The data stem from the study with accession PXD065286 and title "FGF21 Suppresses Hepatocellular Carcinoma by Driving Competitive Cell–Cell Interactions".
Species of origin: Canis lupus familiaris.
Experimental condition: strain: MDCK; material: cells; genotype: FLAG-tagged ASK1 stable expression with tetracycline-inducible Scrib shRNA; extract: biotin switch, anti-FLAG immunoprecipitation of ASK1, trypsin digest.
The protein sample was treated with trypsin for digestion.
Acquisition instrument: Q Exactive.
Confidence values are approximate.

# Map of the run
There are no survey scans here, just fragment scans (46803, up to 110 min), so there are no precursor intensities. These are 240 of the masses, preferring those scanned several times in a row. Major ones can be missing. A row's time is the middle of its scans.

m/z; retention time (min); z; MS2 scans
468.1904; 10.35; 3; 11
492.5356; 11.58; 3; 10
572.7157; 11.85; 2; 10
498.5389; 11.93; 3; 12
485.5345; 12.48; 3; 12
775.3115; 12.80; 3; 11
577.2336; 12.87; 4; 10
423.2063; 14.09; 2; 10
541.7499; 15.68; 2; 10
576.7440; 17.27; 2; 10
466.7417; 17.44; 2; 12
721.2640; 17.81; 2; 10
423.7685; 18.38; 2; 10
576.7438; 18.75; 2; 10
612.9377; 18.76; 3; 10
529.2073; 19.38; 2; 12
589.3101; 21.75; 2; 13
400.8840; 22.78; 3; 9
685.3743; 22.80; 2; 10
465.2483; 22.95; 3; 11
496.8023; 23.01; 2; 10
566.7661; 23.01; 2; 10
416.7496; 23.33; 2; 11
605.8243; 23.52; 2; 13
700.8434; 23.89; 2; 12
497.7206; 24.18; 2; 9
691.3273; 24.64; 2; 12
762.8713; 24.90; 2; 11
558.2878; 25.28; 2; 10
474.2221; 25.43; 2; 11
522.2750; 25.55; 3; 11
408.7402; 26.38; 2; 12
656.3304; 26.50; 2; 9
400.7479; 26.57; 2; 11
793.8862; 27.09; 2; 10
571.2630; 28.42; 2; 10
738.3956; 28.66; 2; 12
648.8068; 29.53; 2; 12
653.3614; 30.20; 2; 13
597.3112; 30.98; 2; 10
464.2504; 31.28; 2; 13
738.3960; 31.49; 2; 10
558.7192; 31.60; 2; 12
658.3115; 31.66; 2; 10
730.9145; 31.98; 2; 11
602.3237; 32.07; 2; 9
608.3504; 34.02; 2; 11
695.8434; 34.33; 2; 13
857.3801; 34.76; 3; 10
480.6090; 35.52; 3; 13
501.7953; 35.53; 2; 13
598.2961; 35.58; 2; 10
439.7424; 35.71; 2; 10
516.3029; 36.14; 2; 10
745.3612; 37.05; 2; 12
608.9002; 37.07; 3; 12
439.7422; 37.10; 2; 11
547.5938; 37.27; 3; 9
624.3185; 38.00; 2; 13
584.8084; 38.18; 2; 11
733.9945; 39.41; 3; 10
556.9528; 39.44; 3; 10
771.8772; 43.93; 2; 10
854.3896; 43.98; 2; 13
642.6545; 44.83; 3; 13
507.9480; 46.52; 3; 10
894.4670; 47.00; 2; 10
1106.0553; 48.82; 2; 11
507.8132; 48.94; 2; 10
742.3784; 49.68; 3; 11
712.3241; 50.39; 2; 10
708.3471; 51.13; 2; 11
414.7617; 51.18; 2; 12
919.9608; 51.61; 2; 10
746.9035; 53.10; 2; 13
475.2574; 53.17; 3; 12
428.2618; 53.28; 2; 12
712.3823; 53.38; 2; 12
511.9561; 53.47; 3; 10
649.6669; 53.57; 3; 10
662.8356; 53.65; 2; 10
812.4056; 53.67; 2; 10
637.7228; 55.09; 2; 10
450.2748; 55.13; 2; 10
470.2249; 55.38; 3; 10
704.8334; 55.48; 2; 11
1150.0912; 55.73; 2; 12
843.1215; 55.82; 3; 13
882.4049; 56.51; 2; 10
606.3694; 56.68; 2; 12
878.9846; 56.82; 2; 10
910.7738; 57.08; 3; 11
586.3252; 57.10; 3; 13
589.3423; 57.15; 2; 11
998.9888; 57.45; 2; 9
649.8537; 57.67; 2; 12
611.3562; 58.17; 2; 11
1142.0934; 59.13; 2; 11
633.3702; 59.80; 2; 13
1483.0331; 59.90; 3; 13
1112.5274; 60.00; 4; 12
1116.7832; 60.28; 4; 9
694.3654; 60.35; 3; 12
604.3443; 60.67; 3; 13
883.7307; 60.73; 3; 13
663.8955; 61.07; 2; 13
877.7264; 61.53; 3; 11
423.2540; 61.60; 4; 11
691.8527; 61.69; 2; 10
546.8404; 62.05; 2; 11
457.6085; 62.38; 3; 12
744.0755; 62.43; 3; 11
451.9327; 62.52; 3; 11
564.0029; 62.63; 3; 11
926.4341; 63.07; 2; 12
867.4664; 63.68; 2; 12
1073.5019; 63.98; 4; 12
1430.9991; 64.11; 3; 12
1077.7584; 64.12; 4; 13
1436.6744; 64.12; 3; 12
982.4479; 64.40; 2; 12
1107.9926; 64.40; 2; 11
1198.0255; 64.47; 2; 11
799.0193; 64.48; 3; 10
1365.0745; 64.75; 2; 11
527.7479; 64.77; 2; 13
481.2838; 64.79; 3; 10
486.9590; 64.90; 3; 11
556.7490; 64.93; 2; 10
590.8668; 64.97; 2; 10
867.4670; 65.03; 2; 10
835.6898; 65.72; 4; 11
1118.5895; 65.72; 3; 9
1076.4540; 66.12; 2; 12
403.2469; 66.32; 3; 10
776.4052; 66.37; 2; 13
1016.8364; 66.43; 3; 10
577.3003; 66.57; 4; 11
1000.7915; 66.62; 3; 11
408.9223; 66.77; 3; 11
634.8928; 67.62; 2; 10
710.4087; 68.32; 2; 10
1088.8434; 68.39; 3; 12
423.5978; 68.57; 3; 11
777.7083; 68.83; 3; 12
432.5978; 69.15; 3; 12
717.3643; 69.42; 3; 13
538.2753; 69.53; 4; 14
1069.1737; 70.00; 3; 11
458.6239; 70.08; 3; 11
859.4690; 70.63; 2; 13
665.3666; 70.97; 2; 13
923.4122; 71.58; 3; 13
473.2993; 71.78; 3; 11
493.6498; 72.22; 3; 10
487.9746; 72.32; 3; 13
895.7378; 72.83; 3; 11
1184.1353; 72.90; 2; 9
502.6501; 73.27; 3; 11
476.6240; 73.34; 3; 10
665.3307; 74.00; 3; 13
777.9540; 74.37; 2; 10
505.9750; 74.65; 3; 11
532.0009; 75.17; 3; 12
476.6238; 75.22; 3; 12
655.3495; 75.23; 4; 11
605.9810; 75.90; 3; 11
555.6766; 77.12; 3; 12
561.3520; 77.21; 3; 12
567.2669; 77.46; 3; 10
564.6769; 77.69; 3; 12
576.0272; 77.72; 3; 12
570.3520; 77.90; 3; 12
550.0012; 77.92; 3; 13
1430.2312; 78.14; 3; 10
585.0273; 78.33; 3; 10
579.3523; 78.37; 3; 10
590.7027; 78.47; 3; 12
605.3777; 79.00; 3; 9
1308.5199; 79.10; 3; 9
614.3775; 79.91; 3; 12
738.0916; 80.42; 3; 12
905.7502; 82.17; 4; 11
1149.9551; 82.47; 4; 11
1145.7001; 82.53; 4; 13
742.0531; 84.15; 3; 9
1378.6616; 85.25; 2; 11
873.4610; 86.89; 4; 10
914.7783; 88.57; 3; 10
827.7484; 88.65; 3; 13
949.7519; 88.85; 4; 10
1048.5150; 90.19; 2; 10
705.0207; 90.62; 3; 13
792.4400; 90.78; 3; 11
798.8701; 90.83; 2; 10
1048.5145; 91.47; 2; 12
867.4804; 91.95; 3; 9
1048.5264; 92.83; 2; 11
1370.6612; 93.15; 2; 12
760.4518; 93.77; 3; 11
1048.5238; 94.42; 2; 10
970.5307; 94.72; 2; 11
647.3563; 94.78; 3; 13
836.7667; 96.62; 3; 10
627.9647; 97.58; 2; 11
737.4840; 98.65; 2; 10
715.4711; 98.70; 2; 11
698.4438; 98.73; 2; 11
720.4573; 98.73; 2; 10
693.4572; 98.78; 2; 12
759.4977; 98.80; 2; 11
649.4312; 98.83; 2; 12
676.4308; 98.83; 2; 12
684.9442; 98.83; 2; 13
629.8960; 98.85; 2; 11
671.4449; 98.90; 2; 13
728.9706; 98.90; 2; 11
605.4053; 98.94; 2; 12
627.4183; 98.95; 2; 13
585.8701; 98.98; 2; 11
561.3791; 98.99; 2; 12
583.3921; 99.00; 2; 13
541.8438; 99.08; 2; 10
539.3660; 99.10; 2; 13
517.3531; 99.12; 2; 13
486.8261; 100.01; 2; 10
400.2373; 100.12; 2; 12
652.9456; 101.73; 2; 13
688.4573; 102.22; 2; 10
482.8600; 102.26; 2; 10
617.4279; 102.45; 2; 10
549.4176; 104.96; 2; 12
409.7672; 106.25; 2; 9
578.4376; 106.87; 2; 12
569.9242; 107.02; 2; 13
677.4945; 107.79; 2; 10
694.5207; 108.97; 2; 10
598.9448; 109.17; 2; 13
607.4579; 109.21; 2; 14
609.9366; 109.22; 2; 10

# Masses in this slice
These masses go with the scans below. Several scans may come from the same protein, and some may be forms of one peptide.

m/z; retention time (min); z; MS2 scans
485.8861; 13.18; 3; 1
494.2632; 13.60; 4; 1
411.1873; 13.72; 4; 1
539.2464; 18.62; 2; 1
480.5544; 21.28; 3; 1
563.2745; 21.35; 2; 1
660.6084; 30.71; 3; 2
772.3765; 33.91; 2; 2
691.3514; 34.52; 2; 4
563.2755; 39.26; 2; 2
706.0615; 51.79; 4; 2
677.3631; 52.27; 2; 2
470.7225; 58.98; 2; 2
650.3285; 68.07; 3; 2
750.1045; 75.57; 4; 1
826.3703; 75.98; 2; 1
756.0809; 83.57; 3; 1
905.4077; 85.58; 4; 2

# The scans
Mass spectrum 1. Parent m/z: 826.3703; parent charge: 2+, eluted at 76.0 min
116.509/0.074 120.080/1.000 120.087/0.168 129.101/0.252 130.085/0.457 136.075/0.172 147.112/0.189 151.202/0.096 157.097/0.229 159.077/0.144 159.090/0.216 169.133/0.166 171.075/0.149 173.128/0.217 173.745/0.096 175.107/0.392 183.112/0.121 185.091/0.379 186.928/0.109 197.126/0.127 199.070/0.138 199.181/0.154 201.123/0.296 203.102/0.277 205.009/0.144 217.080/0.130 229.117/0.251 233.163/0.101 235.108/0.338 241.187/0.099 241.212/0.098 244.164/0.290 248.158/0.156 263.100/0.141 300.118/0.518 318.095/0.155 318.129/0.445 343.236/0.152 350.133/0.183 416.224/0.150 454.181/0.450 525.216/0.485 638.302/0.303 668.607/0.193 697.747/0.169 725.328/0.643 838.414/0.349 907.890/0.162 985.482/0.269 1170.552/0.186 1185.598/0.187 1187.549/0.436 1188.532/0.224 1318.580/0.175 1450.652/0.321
Peaks accounted for:
147.112	y1
248.158	y2
454.181	y4
525.216	y5
638.302	y6
725.328	y7
838.414	y8
985.482	y9
1187.549	y11
203.102	b2
318.129	b3
129.101	y1-H2O
130.085	y1-NH3
185.091	b2-H2O
300.118	b3-H2O
175.107	a2
173.128	int LS-CO
183.112	int LS-H2O
199.070	int TD-H2O
201.123	int LS
217.080	int TD
235.108	int FS
263.100	int DF
350.133	int DFS
120.080	immonium F
First choice: TTDFSDFLSIAGC[+45.9877]TK
Estimated probability: 90%
Other possibilities: -
Protein: Cysteine and histidine-rich domain-containing protein 1 (A0A8C0RJY0)

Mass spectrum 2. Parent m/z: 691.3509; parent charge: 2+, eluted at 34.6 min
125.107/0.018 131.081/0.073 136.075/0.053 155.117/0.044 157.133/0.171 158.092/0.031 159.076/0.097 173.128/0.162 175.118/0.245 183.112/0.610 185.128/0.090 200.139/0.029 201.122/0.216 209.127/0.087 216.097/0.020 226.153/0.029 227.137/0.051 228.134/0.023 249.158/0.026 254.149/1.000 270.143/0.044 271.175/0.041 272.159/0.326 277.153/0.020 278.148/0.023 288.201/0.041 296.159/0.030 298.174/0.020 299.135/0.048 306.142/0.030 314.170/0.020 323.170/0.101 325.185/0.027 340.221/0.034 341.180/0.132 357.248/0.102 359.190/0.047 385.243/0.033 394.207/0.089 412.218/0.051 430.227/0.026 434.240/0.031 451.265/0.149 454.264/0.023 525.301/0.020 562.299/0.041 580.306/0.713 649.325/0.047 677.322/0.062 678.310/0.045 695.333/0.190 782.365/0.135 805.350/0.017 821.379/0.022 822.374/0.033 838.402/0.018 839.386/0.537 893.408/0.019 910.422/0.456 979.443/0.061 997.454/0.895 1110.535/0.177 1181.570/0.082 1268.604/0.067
Peaks accounted for:
175.118	y1
159.076	b2
216.097	b3
678.310	b7
158.092	y1-NH3
131.081	a2
136.075	immonium Y
First choice: TGGIYADSVLTER
Estimated probability: 90%
Other possibilities: -
Protein: Inter-alpha-trypsin inhibitor heavy chain 4 (ITIH4, A0A8C0M760)
Likely interfering peptide: LSALSAGSNEYLR [z=2] - b2 201.122, b3 272.159, y2 288.201, b4 385.243, y3 451.265, y4 580.306, y7 838.402

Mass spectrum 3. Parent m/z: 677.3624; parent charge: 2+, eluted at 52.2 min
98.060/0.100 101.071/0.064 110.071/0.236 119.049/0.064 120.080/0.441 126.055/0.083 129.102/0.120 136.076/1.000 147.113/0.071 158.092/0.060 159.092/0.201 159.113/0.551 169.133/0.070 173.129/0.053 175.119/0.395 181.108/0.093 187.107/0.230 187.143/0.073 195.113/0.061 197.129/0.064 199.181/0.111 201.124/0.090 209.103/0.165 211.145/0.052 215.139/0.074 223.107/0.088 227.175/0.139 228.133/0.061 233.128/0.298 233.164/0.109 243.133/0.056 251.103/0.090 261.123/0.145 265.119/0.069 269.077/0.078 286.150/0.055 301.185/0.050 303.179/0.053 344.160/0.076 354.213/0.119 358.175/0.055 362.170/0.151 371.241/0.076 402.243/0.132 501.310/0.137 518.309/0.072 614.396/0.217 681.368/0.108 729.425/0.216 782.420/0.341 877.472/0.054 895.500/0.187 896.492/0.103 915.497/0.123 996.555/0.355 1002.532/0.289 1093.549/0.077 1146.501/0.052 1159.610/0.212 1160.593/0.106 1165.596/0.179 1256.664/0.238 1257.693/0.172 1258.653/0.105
Peaks accounted for:
175.119	y1
371.241	y3
518.309	y4
681.368	y5
782.420	y6
895.500	y7
996.555	y8
1159.610	y9
1256.664	y10
195.113	b2
358.175	b3
158.092	y1-NH3
354.213	y3-NH3
344.160	int PYT-H2O
362.170	int PYT
120.080	immonium F
136.076	immonium Y
First choice: PPYTITYFPVR
Estimated probability: 99%
Other possibilities: -
Protein: a variant or close relative of Glutathione S-transferase (LOC476006, A0A8C0S6P0)
Likely interfering peptide: SVYSWDIVVQR [z=2] - b2 187.107, y2 303.179, y3 402.243, y4 501.310, y5 614.396, y6 729.425, y7 915.497, y8 1002.532, y9 1165.596

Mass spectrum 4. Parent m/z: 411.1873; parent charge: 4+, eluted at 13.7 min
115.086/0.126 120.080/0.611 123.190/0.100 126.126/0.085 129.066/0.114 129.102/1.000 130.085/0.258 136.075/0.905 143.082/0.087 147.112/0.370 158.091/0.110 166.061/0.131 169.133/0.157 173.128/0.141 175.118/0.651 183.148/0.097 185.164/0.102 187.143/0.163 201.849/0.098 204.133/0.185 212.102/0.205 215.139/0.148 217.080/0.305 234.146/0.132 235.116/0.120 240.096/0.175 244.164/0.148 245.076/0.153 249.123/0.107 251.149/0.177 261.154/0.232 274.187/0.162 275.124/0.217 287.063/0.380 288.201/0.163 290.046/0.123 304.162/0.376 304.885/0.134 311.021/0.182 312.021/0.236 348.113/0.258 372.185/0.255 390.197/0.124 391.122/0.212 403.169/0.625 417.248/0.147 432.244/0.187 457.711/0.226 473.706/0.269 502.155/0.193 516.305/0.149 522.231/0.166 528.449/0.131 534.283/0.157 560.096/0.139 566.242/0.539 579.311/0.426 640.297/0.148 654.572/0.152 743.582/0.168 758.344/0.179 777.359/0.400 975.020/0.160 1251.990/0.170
Peaks accounted for:
147.112	y1
204.133	y2
261.154	y3
390.197	y4
640.297	y6
777.359	y7
457.711	y8 2+
287.063	b2
502.155	b4
129.102	y1-H2O
130.085	y1-NH3
372.185	y4-H2O
136.075	immonium Y
First choice: HC[+45.9877]SQLIHHSYEGGK
Estimated probability: 90%
Other possibilities: -
Protein: Glutathione S-transferase (LOC476006, A0A8C0S6P0)

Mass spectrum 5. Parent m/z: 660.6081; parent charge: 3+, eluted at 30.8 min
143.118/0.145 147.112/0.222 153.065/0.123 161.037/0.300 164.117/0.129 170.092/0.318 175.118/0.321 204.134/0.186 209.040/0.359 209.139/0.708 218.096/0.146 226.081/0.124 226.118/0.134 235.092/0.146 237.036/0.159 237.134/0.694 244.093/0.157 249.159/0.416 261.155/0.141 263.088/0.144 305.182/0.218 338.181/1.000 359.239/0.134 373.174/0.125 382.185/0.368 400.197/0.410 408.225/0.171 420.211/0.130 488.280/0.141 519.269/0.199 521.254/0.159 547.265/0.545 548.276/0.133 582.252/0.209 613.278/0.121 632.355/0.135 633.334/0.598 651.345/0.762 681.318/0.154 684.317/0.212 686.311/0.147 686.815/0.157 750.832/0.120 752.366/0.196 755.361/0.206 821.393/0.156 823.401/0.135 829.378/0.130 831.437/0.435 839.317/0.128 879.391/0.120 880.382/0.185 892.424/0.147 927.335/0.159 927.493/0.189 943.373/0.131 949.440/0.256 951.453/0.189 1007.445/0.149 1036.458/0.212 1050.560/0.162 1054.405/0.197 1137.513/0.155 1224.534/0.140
Peaks accounted for:
147.112	y1
204.134	y2
305.182	y3
420.211	y4
521.254	y5
684.317	y6
755.361	y7
892.424	y8
949.440	y9
1036.458	y10
1137.513	y11
1224.534	y12
686.311	y13 2+
750.832	y14 2+
237.036	b2
209.040	a2
686.815	y13 2+ 13C
First choice: SC[+45.9877]SGVEFSTSGHAYTDTGK
Estimated probability: 90%
Other possibilities: -
Protein: Non-selective voltage-gated ion channel VDAC3 (A0A8P0NVA2)

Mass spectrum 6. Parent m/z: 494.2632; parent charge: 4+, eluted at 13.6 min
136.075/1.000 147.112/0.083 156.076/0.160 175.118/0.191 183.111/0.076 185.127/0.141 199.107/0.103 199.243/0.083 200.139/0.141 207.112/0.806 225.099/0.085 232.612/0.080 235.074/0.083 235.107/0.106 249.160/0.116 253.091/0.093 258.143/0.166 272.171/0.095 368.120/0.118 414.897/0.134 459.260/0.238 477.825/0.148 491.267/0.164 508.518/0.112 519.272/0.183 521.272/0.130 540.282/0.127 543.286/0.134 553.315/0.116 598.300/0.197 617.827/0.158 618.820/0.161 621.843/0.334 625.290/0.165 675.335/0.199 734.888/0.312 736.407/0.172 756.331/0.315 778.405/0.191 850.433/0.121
Peaks accounted for:
147.112	y1
540.282	y5
736.407	y7
553.315	y10 2+
621.843	y11 2+
414.897	y11 3+
734.888	y13 2+
778.405	y14 2+
519.272	y14 3+
235.107	b2
850.433	b16 2+
258.143	y2-NH3
207.112	a2
185.127	int LA
136.075	immonium Y
First choice: AYLASPEHVNRPVHGAQK
Estimated probability: 99%
Other possibilities: -
Protein: Glutathione S-transferase (LOC476006, A0A8C0S6P0)

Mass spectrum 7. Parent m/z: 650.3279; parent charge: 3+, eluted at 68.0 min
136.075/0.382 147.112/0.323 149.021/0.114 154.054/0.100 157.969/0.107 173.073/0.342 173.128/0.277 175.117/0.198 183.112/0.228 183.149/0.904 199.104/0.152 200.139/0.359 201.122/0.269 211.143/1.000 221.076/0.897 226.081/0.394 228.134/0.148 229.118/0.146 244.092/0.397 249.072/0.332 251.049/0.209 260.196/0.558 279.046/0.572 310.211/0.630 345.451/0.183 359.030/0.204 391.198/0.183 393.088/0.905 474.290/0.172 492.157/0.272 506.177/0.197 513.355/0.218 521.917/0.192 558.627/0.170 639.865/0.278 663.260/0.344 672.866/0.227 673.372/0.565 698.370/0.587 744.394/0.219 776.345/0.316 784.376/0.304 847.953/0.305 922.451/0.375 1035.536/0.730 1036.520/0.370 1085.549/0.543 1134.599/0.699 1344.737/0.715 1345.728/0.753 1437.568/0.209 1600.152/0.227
Peaks accounted for:
147.112	y1
260.196	y2
474.290	y4
922.451	y8
1035.536	y9
1134.599	y10
1344.737	y12
672.866	y12 2+
249.072	b2
492.157	b4
221.076	a2
310.211	int PIV
393.088	int C[+45.9877]EN
First choice: VC[+45.9877]ENIPIVLC[+45.9877]GNKVDIK
Estimated probability: 90%
Other possibilities: -
Protein: GTP-binding nuclear protein Ran (RAN, P62825)

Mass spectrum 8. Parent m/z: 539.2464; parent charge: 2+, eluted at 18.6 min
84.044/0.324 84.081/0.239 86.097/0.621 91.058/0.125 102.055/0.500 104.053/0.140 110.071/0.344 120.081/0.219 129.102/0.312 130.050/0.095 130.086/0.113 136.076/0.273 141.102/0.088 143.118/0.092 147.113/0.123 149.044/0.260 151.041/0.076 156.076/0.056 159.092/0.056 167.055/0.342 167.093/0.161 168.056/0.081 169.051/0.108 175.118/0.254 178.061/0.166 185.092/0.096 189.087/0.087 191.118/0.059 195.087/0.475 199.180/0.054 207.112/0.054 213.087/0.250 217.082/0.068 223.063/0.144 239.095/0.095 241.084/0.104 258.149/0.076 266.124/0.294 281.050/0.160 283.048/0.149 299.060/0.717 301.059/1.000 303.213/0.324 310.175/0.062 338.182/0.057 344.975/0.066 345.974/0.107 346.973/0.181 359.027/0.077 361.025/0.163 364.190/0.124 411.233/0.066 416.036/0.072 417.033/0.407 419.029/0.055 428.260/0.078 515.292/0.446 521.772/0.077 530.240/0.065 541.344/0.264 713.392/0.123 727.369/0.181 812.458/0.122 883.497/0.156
Peaks accounted for: no assignments
First choice: no reliable match

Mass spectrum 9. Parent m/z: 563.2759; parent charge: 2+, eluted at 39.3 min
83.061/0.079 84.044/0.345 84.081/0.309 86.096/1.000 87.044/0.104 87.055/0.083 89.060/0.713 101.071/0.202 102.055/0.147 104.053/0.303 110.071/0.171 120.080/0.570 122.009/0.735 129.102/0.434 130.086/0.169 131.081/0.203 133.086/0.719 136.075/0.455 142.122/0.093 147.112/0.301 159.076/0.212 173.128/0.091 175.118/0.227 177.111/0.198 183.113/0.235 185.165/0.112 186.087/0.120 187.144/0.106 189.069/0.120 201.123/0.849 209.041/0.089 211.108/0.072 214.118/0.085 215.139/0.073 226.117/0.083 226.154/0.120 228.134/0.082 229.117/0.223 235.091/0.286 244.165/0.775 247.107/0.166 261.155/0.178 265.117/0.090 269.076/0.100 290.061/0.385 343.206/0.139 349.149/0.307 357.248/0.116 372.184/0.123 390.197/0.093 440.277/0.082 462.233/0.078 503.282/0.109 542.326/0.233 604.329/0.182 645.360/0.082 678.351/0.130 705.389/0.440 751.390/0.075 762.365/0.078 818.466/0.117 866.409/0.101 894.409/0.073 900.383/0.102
Peaks accounted for:
147.112	y1
244.165	y2
357.248	y3
542.326	y5
705.389	y6
818.466	y7
159.076	b2
129.102	y1-H2O
130.086	y1-NH3
226.154	y2-H2O
290.061	b3-H2O
131.081	a2
349.149	int YGQ
462.233	int LYGQ
84.044	immonium Q-NH3
84.081	immonium K-NH3
86.096	immonium L/I
101.071	immonium Q
136.075	immonium Y
First choice: ASC[+45.9877]LYGQLPK
Estimated probability: 90%
Other possibilities: -
Protein: Glutathione S-transferase (LOC476006, A0A8C0S6P0)

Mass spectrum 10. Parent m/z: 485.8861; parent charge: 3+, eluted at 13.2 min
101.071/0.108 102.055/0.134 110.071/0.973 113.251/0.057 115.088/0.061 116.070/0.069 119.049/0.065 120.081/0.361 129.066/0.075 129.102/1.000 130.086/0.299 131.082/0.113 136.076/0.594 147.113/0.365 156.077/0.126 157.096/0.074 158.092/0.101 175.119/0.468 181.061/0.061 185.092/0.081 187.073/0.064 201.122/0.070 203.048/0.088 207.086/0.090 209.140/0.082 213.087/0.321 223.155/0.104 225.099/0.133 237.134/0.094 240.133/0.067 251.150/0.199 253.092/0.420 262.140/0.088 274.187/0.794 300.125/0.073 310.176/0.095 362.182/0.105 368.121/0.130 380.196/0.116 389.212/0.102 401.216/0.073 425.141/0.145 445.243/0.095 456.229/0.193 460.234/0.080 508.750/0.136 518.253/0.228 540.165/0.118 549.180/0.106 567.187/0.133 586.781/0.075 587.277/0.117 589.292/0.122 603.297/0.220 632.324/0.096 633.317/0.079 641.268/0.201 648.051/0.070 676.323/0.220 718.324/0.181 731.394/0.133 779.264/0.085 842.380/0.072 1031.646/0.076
Peaks accounted for:
175.119	y1
456.229	y4
603.297	y5
718.324	y6
251.150	b2
641.268	b5
158.092	y1-NH3
362.182	b3-H2O
223.155	a2
102.055	immonium E
110.071	immonium H
120.081	immonium F
First choice: HLEM[+15.9949]NPDFGSHR
Estimated probability: 99%
Other possibilities: -
Protein: ATP-dependent RNA helicase A (DHX9, A0A8C0M1F0)

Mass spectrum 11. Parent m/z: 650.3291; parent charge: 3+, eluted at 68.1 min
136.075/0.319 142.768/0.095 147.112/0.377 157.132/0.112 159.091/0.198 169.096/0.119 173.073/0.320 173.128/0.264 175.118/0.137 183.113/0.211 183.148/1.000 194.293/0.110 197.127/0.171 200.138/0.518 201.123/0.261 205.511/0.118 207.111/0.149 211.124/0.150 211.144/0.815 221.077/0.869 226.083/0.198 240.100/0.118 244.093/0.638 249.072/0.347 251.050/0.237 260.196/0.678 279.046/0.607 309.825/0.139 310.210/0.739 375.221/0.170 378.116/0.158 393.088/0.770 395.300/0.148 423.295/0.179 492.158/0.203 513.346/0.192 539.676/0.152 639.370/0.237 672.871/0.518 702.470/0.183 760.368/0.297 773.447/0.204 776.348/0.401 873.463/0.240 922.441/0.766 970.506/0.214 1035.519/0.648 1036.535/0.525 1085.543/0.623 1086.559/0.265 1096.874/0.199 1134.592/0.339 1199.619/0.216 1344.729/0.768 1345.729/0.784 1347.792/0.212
Same precursor as scan 7 and at about the same time. Shared peaks include that scan's b4, y1, y2, y8, y9, y10, y12 and y12 2+.
Peaks accounted for:
147.112	y1
260.196	y2
375.221	y3
773.447	y7
922.441	y8
1035.519	y9
1134.592	y10
1344.729	y12
672.871	y12 2+
249.072	b2
378.116	b3
492.158	b4
221.077	a2
310.210	int PIV
393.088	int C[+45.9877]EN
423.295	int IPIV
1345.729	y12 13C
First choice: VC[+45.9877]ENIPIVLC[+45.9877]GNKVDIK
Estimated probability: 90%
Other possibilities: -
Protein: GTP-binding nuclear protein Ran (RAN, P62825)

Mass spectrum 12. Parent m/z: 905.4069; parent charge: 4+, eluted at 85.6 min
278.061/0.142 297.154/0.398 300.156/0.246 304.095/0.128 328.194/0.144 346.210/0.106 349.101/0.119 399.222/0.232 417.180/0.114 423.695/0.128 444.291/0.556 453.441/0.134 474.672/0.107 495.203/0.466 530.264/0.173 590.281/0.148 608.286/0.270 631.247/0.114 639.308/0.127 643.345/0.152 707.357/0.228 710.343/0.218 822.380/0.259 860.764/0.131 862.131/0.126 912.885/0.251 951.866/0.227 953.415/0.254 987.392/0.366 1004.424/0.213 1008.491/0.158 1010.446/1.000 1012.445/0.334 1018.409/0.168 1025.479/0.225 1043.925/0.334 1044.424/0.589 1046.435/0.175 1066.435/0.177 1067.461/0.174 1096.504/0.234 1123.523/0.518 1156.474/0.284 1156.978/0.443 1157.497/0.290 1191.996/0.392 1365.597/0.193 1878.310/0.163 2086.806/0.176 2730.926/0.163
Peaks accounted for:
346.210	y3
495.203	y4
608.286	y5
707.357	y6
822.380	y7
953.415	y8
1010.446	y9
1123.523	y10
399.222	b4
1018.409	b9
912.885	b16 2+
987.392	b17 2+
1043.925	b18 2+
1156.474	b20 2+
1191.996	b21 2+
328.194	y3-H2O
278.061	int C[+45.9877]Q
297.154	int PQA
304.095	int GMD
349.101	int C[+45.9877]QA
417.180	int LGMD
1044.424	b18 2+ 13C
1156.978	b20 2+ 13C
First choice: AIVDC[+45.9877]GFEHPSEVQHEC[+45.9877]IPQAILGMDVLC[+45.9877]QAK
Estimated probability: 90%
Other possibilities: -
Protein: Spliceosome RNA helicase DDX39B (DDX39B, Q5WR10)

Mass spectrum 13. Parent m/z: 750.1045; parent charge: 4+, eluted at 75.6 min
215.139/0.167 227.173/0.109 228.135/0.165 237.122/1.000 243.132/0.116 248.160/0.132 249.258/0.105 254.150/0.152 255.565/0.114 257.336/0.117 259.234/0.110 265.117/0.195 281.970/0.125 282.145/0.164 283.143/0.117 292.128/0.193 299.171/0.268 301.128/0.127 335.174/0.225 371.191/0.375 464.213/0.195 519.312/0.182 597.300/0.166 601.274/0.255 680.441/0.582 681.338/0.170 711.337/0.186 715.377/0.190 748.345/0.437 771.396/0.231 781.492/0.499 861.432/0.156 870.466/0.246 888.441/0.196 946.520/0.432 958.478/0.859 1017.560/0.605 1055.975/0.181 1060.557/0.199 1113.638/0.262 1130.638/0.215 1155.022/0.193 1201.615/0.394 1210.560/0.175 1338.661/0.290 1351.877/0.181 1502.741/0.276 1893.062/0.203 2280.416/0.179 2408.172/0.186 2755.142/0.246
Peaks accounted for:
335.174	y3
464.213	y4
601.274	y5
748.345	y6
861.432	y7
958.478	y8
1201.615	y11
1338.661	y12
265.117	b2
237.122	a2
254.150	int GVP
299.171	int QGL
681.338	int PIFHEG
First choice: TYQGLQSLEEVC[+45.9877]VYHSGVPIFHEGMK
Estimated probability: 90%
Other possibilities: -
Protein: Cysteine and histidine-rich domain-containing protein 1 (A0A8C0RJY0)

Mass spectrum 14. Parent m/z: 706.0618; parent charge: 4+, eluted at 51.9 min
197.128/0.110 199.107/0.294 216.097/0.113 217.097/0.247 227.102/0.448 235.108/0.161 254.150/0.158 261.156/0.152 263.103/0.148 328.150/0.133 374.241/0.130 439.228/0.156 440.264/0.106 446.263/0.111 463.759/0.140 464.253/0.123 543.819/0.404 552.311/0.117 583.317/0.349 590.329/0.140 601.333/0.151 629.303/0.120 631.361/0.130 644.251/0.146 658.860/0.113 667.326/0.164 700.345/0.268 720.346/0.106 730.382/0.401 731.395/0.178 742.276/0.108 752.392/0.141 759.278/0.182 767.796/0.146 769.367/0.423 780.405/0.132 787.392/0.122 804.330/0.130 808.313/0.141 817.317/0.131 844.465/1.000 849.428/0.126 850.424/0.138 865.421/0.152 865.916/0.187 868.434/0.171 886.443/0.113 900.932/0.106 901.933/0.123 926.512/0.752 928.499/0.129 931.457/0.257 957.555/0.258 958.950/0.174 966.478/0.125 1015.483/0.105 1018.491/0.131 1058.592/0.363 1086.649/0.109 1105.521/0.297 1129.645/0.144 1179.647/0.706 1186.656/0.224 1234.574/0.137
Peaks accounted for:
446.263	y4
583.317	y5
730.382	y6
926.512	y8
463.759	y8 2+
1179.647	y11
590.329	y11 2+
658.860	y12 2+
865.421	y15 2+
900.932	y16 2+
263.103	b2
235.108	a2
254.150	int PGV
328.150	int PET
644.251	int PETNSD
865.916	y15 2+ 13C
First choice: FDPETNSDDAC[+45.9877]TYHPGVPVFHDALK
Estimated probability: 90%
Other possibilities: -
Protein: Cysteine and histidine-rich domain-containing protein 1 (A0A8C0RJY0)

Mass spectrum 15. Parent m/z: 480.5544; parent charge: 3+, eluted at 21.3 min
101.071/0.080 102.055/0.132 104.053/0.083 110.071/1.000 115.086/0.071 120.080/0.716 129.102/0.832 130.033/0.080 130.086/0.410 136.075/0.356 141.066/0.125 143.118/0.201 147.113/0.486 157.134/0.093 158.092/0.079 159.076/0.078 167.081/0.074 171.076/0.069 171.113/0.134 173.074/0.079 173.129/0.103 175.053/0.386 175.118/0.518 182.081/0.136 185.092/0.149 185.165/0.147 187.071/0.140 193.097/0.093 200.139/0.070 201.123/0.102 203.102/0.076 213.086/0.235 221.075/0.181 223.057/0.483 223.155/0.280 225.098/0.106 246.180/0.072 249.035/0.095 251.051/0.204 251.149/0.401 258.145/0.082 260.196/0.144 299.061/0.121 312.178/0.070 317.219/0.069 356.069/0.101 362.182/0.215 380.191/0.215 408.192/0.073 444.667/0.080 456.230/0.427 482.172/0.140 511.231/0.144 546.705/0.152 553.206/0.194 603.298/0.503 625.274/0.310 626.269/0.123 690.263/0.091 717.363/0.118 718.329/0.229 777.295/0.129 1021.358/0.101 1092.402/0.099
Compared with scan 10, this peptide measures about 16.00 Da lighter. Shared peaks include scan 10's b2, y1, y4, y5 and y6. Moved by the same mass: that scan's b5 to 625.274.
Peaks accounted for:
175.118	y1
312.178	y2
456.230	y4
603.298	y5
718.329	y6
408.192	y7 2+
251.149	b2
380.191	b3
511.231	b4
625.274	b5
158.092	y1-NH3
362.182	b3-H2O
223.155	a2
185.092	int PD-CO
213.086	int PD
225.098	int SH
102.055	immonium E
104.053	immonium M
110.071	immonium H
120.080	immonium F
First choice: HLEMNPDFGSHR
Estimated probability: 99%
Other possibilities: -
Protein: ATP-dependent RNA helicase A (DHX9, A0A8C0M1F0)

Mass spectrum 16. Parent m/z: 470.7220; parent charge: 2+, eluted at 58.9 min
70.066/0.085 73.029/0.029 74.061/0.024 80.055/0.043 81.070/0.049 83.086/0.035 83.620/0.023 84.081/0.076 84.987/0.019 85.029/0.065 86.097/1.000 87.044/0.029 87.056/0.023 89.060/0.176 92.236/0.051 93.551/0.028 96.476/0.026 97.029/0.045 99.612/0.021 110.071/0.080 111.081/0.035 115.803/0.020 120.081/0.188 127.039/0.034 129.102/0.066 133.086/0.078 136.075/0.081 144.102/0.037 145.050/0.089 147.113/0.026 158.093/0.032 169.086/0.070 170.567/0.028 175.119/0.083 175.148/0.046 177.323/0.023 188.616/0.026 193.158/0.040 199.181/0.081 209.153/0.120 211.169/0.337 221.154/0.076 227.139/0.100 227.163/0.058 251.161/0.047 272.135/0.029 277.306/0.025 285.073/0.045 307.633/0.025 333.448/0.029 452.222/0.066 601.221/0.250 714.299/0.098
Peaks accounted for:
175.119	y1
452.222	y3
601.221	y4
714.299	y5
227.139	b2
158.093	y1-NH3
272.135	y2-NH3
86.097	immonium L/I
87.056	immonium N
136.075	immonium Y
First choice: [+42.0106]-ALLC[+45.9877]YNR
Estimated probability: 90%
Other possibilities: -
Protein: Cysteine and histidine-rich domain-containing protein 1 (A0A8C0RJY0)

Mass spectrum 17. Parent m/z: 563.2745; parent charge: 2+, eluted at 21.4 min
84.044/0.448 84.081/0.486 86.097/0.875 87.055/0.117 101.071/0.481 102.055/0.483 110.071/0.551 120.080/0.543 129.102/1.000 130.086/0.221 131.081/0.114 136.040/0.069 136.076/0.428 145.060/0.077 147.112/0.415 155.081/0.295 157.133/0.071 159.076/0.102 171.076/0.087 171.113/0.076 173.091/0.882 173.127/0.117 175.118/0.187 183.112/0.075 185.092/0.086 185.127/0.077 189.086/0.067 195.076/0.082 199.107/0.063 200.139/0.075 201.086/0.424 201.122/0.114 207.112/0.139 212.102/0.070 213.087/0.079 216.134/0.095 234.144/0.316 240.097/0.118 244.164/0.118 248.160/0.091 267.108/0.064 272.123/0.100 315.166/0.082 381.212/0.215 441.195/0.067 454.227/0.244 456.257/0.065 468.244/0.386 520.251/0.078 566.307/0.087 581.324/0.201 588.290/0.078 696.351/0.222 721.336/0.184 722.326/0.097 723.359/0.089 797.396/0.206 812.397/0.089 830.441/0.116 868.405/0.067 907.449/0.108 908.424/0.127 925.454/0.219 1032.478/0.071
Peaks accounted for:
147.112	y1
234.144	y2
381.212	y3
468.244	y4
581.324	y5
696.351	y6
797.396	y7
925.454	y8
201.086	b2
129.102	y1-H2O
130.086	y1-NH3
216.134	y2-H2O
907.449	y8-H2O
908.424	y8-NH3
454.227	y8-H2O 2+
173.091	a2
173.127	int LS-CO
183.112	int LS-H2O
201.122	int LS
84.044	immonium E-H2O
84.081	immonium K-NH3
86.097	immonium L/I
101.071	immonium Q
102.055	immonium E
120.080	immonium F
First choice: AEQTDLSFSK
Estimated probability: 99%
Other possibilities: -
Protein: Beta-2-microglobulin (B2M, A0A8C0TD81)

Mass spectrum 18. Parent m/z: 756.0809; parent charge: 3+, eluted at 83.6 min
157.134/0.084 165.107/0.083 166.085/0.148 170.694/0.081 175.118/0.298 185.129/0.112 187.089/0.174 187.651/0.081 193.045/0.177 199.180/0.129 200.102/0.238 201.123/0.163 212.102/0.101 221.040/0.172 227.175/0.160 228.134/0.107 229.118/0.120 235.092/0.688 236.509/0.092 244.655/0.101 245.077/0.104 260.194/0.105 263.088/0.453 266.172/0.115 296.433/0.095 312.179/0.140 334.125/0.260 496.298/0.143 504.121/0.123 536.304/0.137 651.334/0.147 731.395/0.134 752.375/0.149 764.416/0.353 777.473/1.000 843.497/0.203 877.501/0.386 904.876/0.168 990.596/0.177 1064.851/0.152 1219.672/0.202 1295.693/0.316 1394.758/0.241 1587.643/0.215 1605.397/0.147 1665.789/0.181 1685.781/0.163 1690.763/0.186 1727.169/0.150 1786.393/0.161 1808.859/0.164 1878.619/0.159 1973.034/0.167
Peaks accounted for:
175.118	y1
312.179	y2
496.298	y4
777.473	y7
1295.693	y11
1394.758	y12
263.088	b2
334.125	b3
245.077	b2-H2O
235.092	a2
First choice: C[+45.9877]IALAQLLVEQNFPAIAIHR
Estimated probability: 90%
Other possibilities: -
Protein: Spliceosome RNA helicase DDX39B (DDX39B, Q5WR10)

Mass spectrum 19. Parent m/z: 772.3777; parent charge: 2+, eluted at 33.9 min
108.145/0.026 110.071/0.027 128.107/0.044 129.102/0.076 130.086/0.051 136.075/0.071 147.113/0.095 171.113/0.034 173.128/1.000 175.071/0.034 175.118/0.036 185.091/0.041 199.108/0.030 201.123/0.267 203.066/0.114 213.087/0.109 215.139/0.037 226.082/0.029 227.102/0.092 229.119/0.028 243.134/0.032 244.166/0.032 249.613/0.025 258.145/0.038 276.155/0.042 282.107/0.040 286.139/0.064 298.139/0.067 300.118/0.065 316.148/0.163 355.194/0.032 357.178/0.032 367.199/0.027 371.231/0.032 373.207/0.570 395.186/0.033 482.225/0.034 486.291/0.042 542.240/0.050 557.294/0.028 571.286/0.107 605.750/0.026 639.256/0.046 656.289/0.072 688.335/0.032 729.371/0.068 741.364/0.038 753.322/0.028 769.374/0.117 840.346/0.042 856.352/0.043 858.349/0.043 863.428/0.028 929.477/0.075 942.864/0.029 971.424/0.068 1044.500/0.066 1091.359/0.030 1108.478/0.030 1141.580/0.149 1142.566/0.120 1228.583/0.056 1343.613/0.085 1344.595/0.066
Peaks accounted for:
147.113	y1
1141.580	y10
571.286	y10 2+
1228.583	y11
1343.613	y12
201.123	b2
316.148	b3
129.102	y1-H2O
130.086	y1-NH3
298.139	b3-H2O
173.128	a2
First choice: LSDSETLSFKDSSK
Estimated probability: 35%
Other possibilities: -
Protein: DNA excision repair protein ERCC-6-like 2 (ERCC6L2, A0A8I3RT33), if the peptide is right

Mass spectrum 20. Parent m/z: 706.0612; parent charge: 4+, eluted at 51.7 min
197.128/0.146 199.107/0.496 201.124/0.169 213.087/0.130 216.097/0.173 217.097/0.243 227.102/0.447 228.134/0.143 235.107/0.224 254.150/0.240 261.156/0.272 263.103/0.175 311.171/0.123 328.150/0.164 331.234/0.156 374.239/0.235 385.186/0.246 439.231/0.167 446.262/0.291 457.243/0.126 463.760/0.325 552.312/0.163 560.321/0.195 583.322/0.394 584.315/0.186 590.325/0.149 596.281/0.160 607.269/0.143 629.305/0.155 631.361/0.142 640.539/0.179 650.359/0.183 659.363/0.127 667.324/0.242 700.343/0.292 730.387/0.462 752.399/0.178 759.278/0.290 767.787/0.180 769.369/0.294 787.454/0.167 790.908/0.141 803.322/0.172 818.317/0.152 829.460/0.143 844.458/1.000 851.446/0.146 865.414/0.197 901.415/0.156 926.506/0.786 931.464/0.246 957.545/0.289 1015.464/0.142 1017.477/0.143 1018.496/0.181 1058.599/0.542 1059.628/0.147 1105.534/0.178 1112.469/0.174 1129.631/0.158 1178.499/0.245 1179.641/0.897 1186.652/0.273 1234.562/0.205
Same precursor as scan 14 and at about the same time. Recurring here: scan 14's y4, y5, y6, y8, y8 2+, y11, y11 2+ and y15 2+.
Peaks accounted for:
331.234	y3
446.262	y4
583.322	y5
730.387	y6
829.460	y7
926.506	y8
463.760	y8 2+
1179.641	y11
590.325	y11 2+
790.908	y14 2+
865.414	y15 2+
640.539	y23 4+
263.103	b2
235.107	a2
254.150	int PGV
328.150	int PET
596.281	int PVFHD
667.324	int PVFHDA
First choice: FDPETNSDDAC[+45.9877]TYHPGVPVFHDALK
Estimated probability: 90%
Other possibilities: -
Protein: Cysteine and histidine-rich domain-containing protein 1 (A0A8C0RJY0)

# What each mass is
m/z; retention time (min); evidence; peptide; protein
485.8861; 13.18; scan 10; HLEM[+15.9949]NPDFGSHR; DHX9
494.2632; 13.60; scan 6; AYLASPEHVNRPVHGAQK; Glutathione S-transferase (A0A8C0S6P0)
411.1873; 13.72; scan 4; HC[+45.9877]SQLIHHSYEGGK; Glutathione S-transferase (A0A8C0S6P0)
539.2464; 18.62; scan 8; unknown; -
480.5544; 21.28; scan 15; HLEMNPDFGSHR; DHX9
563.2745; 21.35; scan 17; AEQTDLSFSK; B2M
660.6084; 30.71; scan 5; SC[+45.9877]SGVEFSTSGHAYTDTGK; Non-selective voltage-gated ion channel VDAC3 (A0A8P0NVA2)
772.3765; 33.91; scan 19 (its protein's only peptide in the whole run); LSDSETLSFKDSSK (only a guess); ERCC6L2, if the peptide is right (rests on one peptide)
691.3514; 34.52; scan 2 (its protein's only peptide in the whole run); TGGIYADSVLTER; ITIH4 (rests on one peptide)
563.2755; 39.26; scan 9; ASC[+45.9877]LYGQLPK; Glutathione S-transferase (A0A8C0S6P0)
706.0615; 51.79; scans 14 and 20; FDPETNSDDAC[+45.9877]TYHPGVPVFHDALK; Cysteine and histidine-rich domain-containing protein 1 (A0A8C0RJY0)
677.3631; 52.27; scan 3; PPYTITYFPVR; a variant or close relative of Glutathione S-transferase (A0A8C0S6P0)
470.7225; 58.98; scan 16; [+42.0106]-ALLC[+45.9877]YNR; Cysteine and histidine-rich domain-containing protein 1 (A0A8C0RJY0)
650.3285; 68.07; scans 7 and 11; VC[+45.9877]ENIPIVLC[+45.9877]GNKVDIK; RAN
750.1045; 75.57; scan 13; TYQGLQSLEEVC[+45.9877]VYHSGVPIFHEGMK; Cysteine and histidine-rich domain-containing protein 1 (A0A8C0RJY0)
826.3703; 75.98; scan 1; TTDFSDFLSIAGC[+45.9877]TK; Cysteine and histidine-rich domain-containing protein 1 (A0A8C0RJY0)
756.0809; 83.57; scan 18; C[+45.9877]IALAQLLVEQNFPAIAIHR; DDX39B
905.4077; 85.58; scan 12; AIVDC[+45.9877]GFEHPSEVQHEC[+45.9877]IPQAILGMDVLC[+45.9877]QAK; DDX39B

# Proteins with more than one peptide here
- Scans 1, 13, 14, 16 and 20: 4 peptides of Cysteine and histidine-rich domain-containing protein 1 (A0A8C0RJY0). These scans cover residues 2-8, 14-38, 47-61 and 165-190 of its 331 residues.
- Scans 3, 4, 6 and 9: 4 peptides of Glutathione S-transferase (LOC476006, A0A8C0S6P0) or of its close relatives.
- Scans 12 and 18: 2 peptides of Spliceosome RNA helicase DDX39B (DDX39B, Q5WR10). These scans cover residues 59-90 and 300-319 of its 428 residues.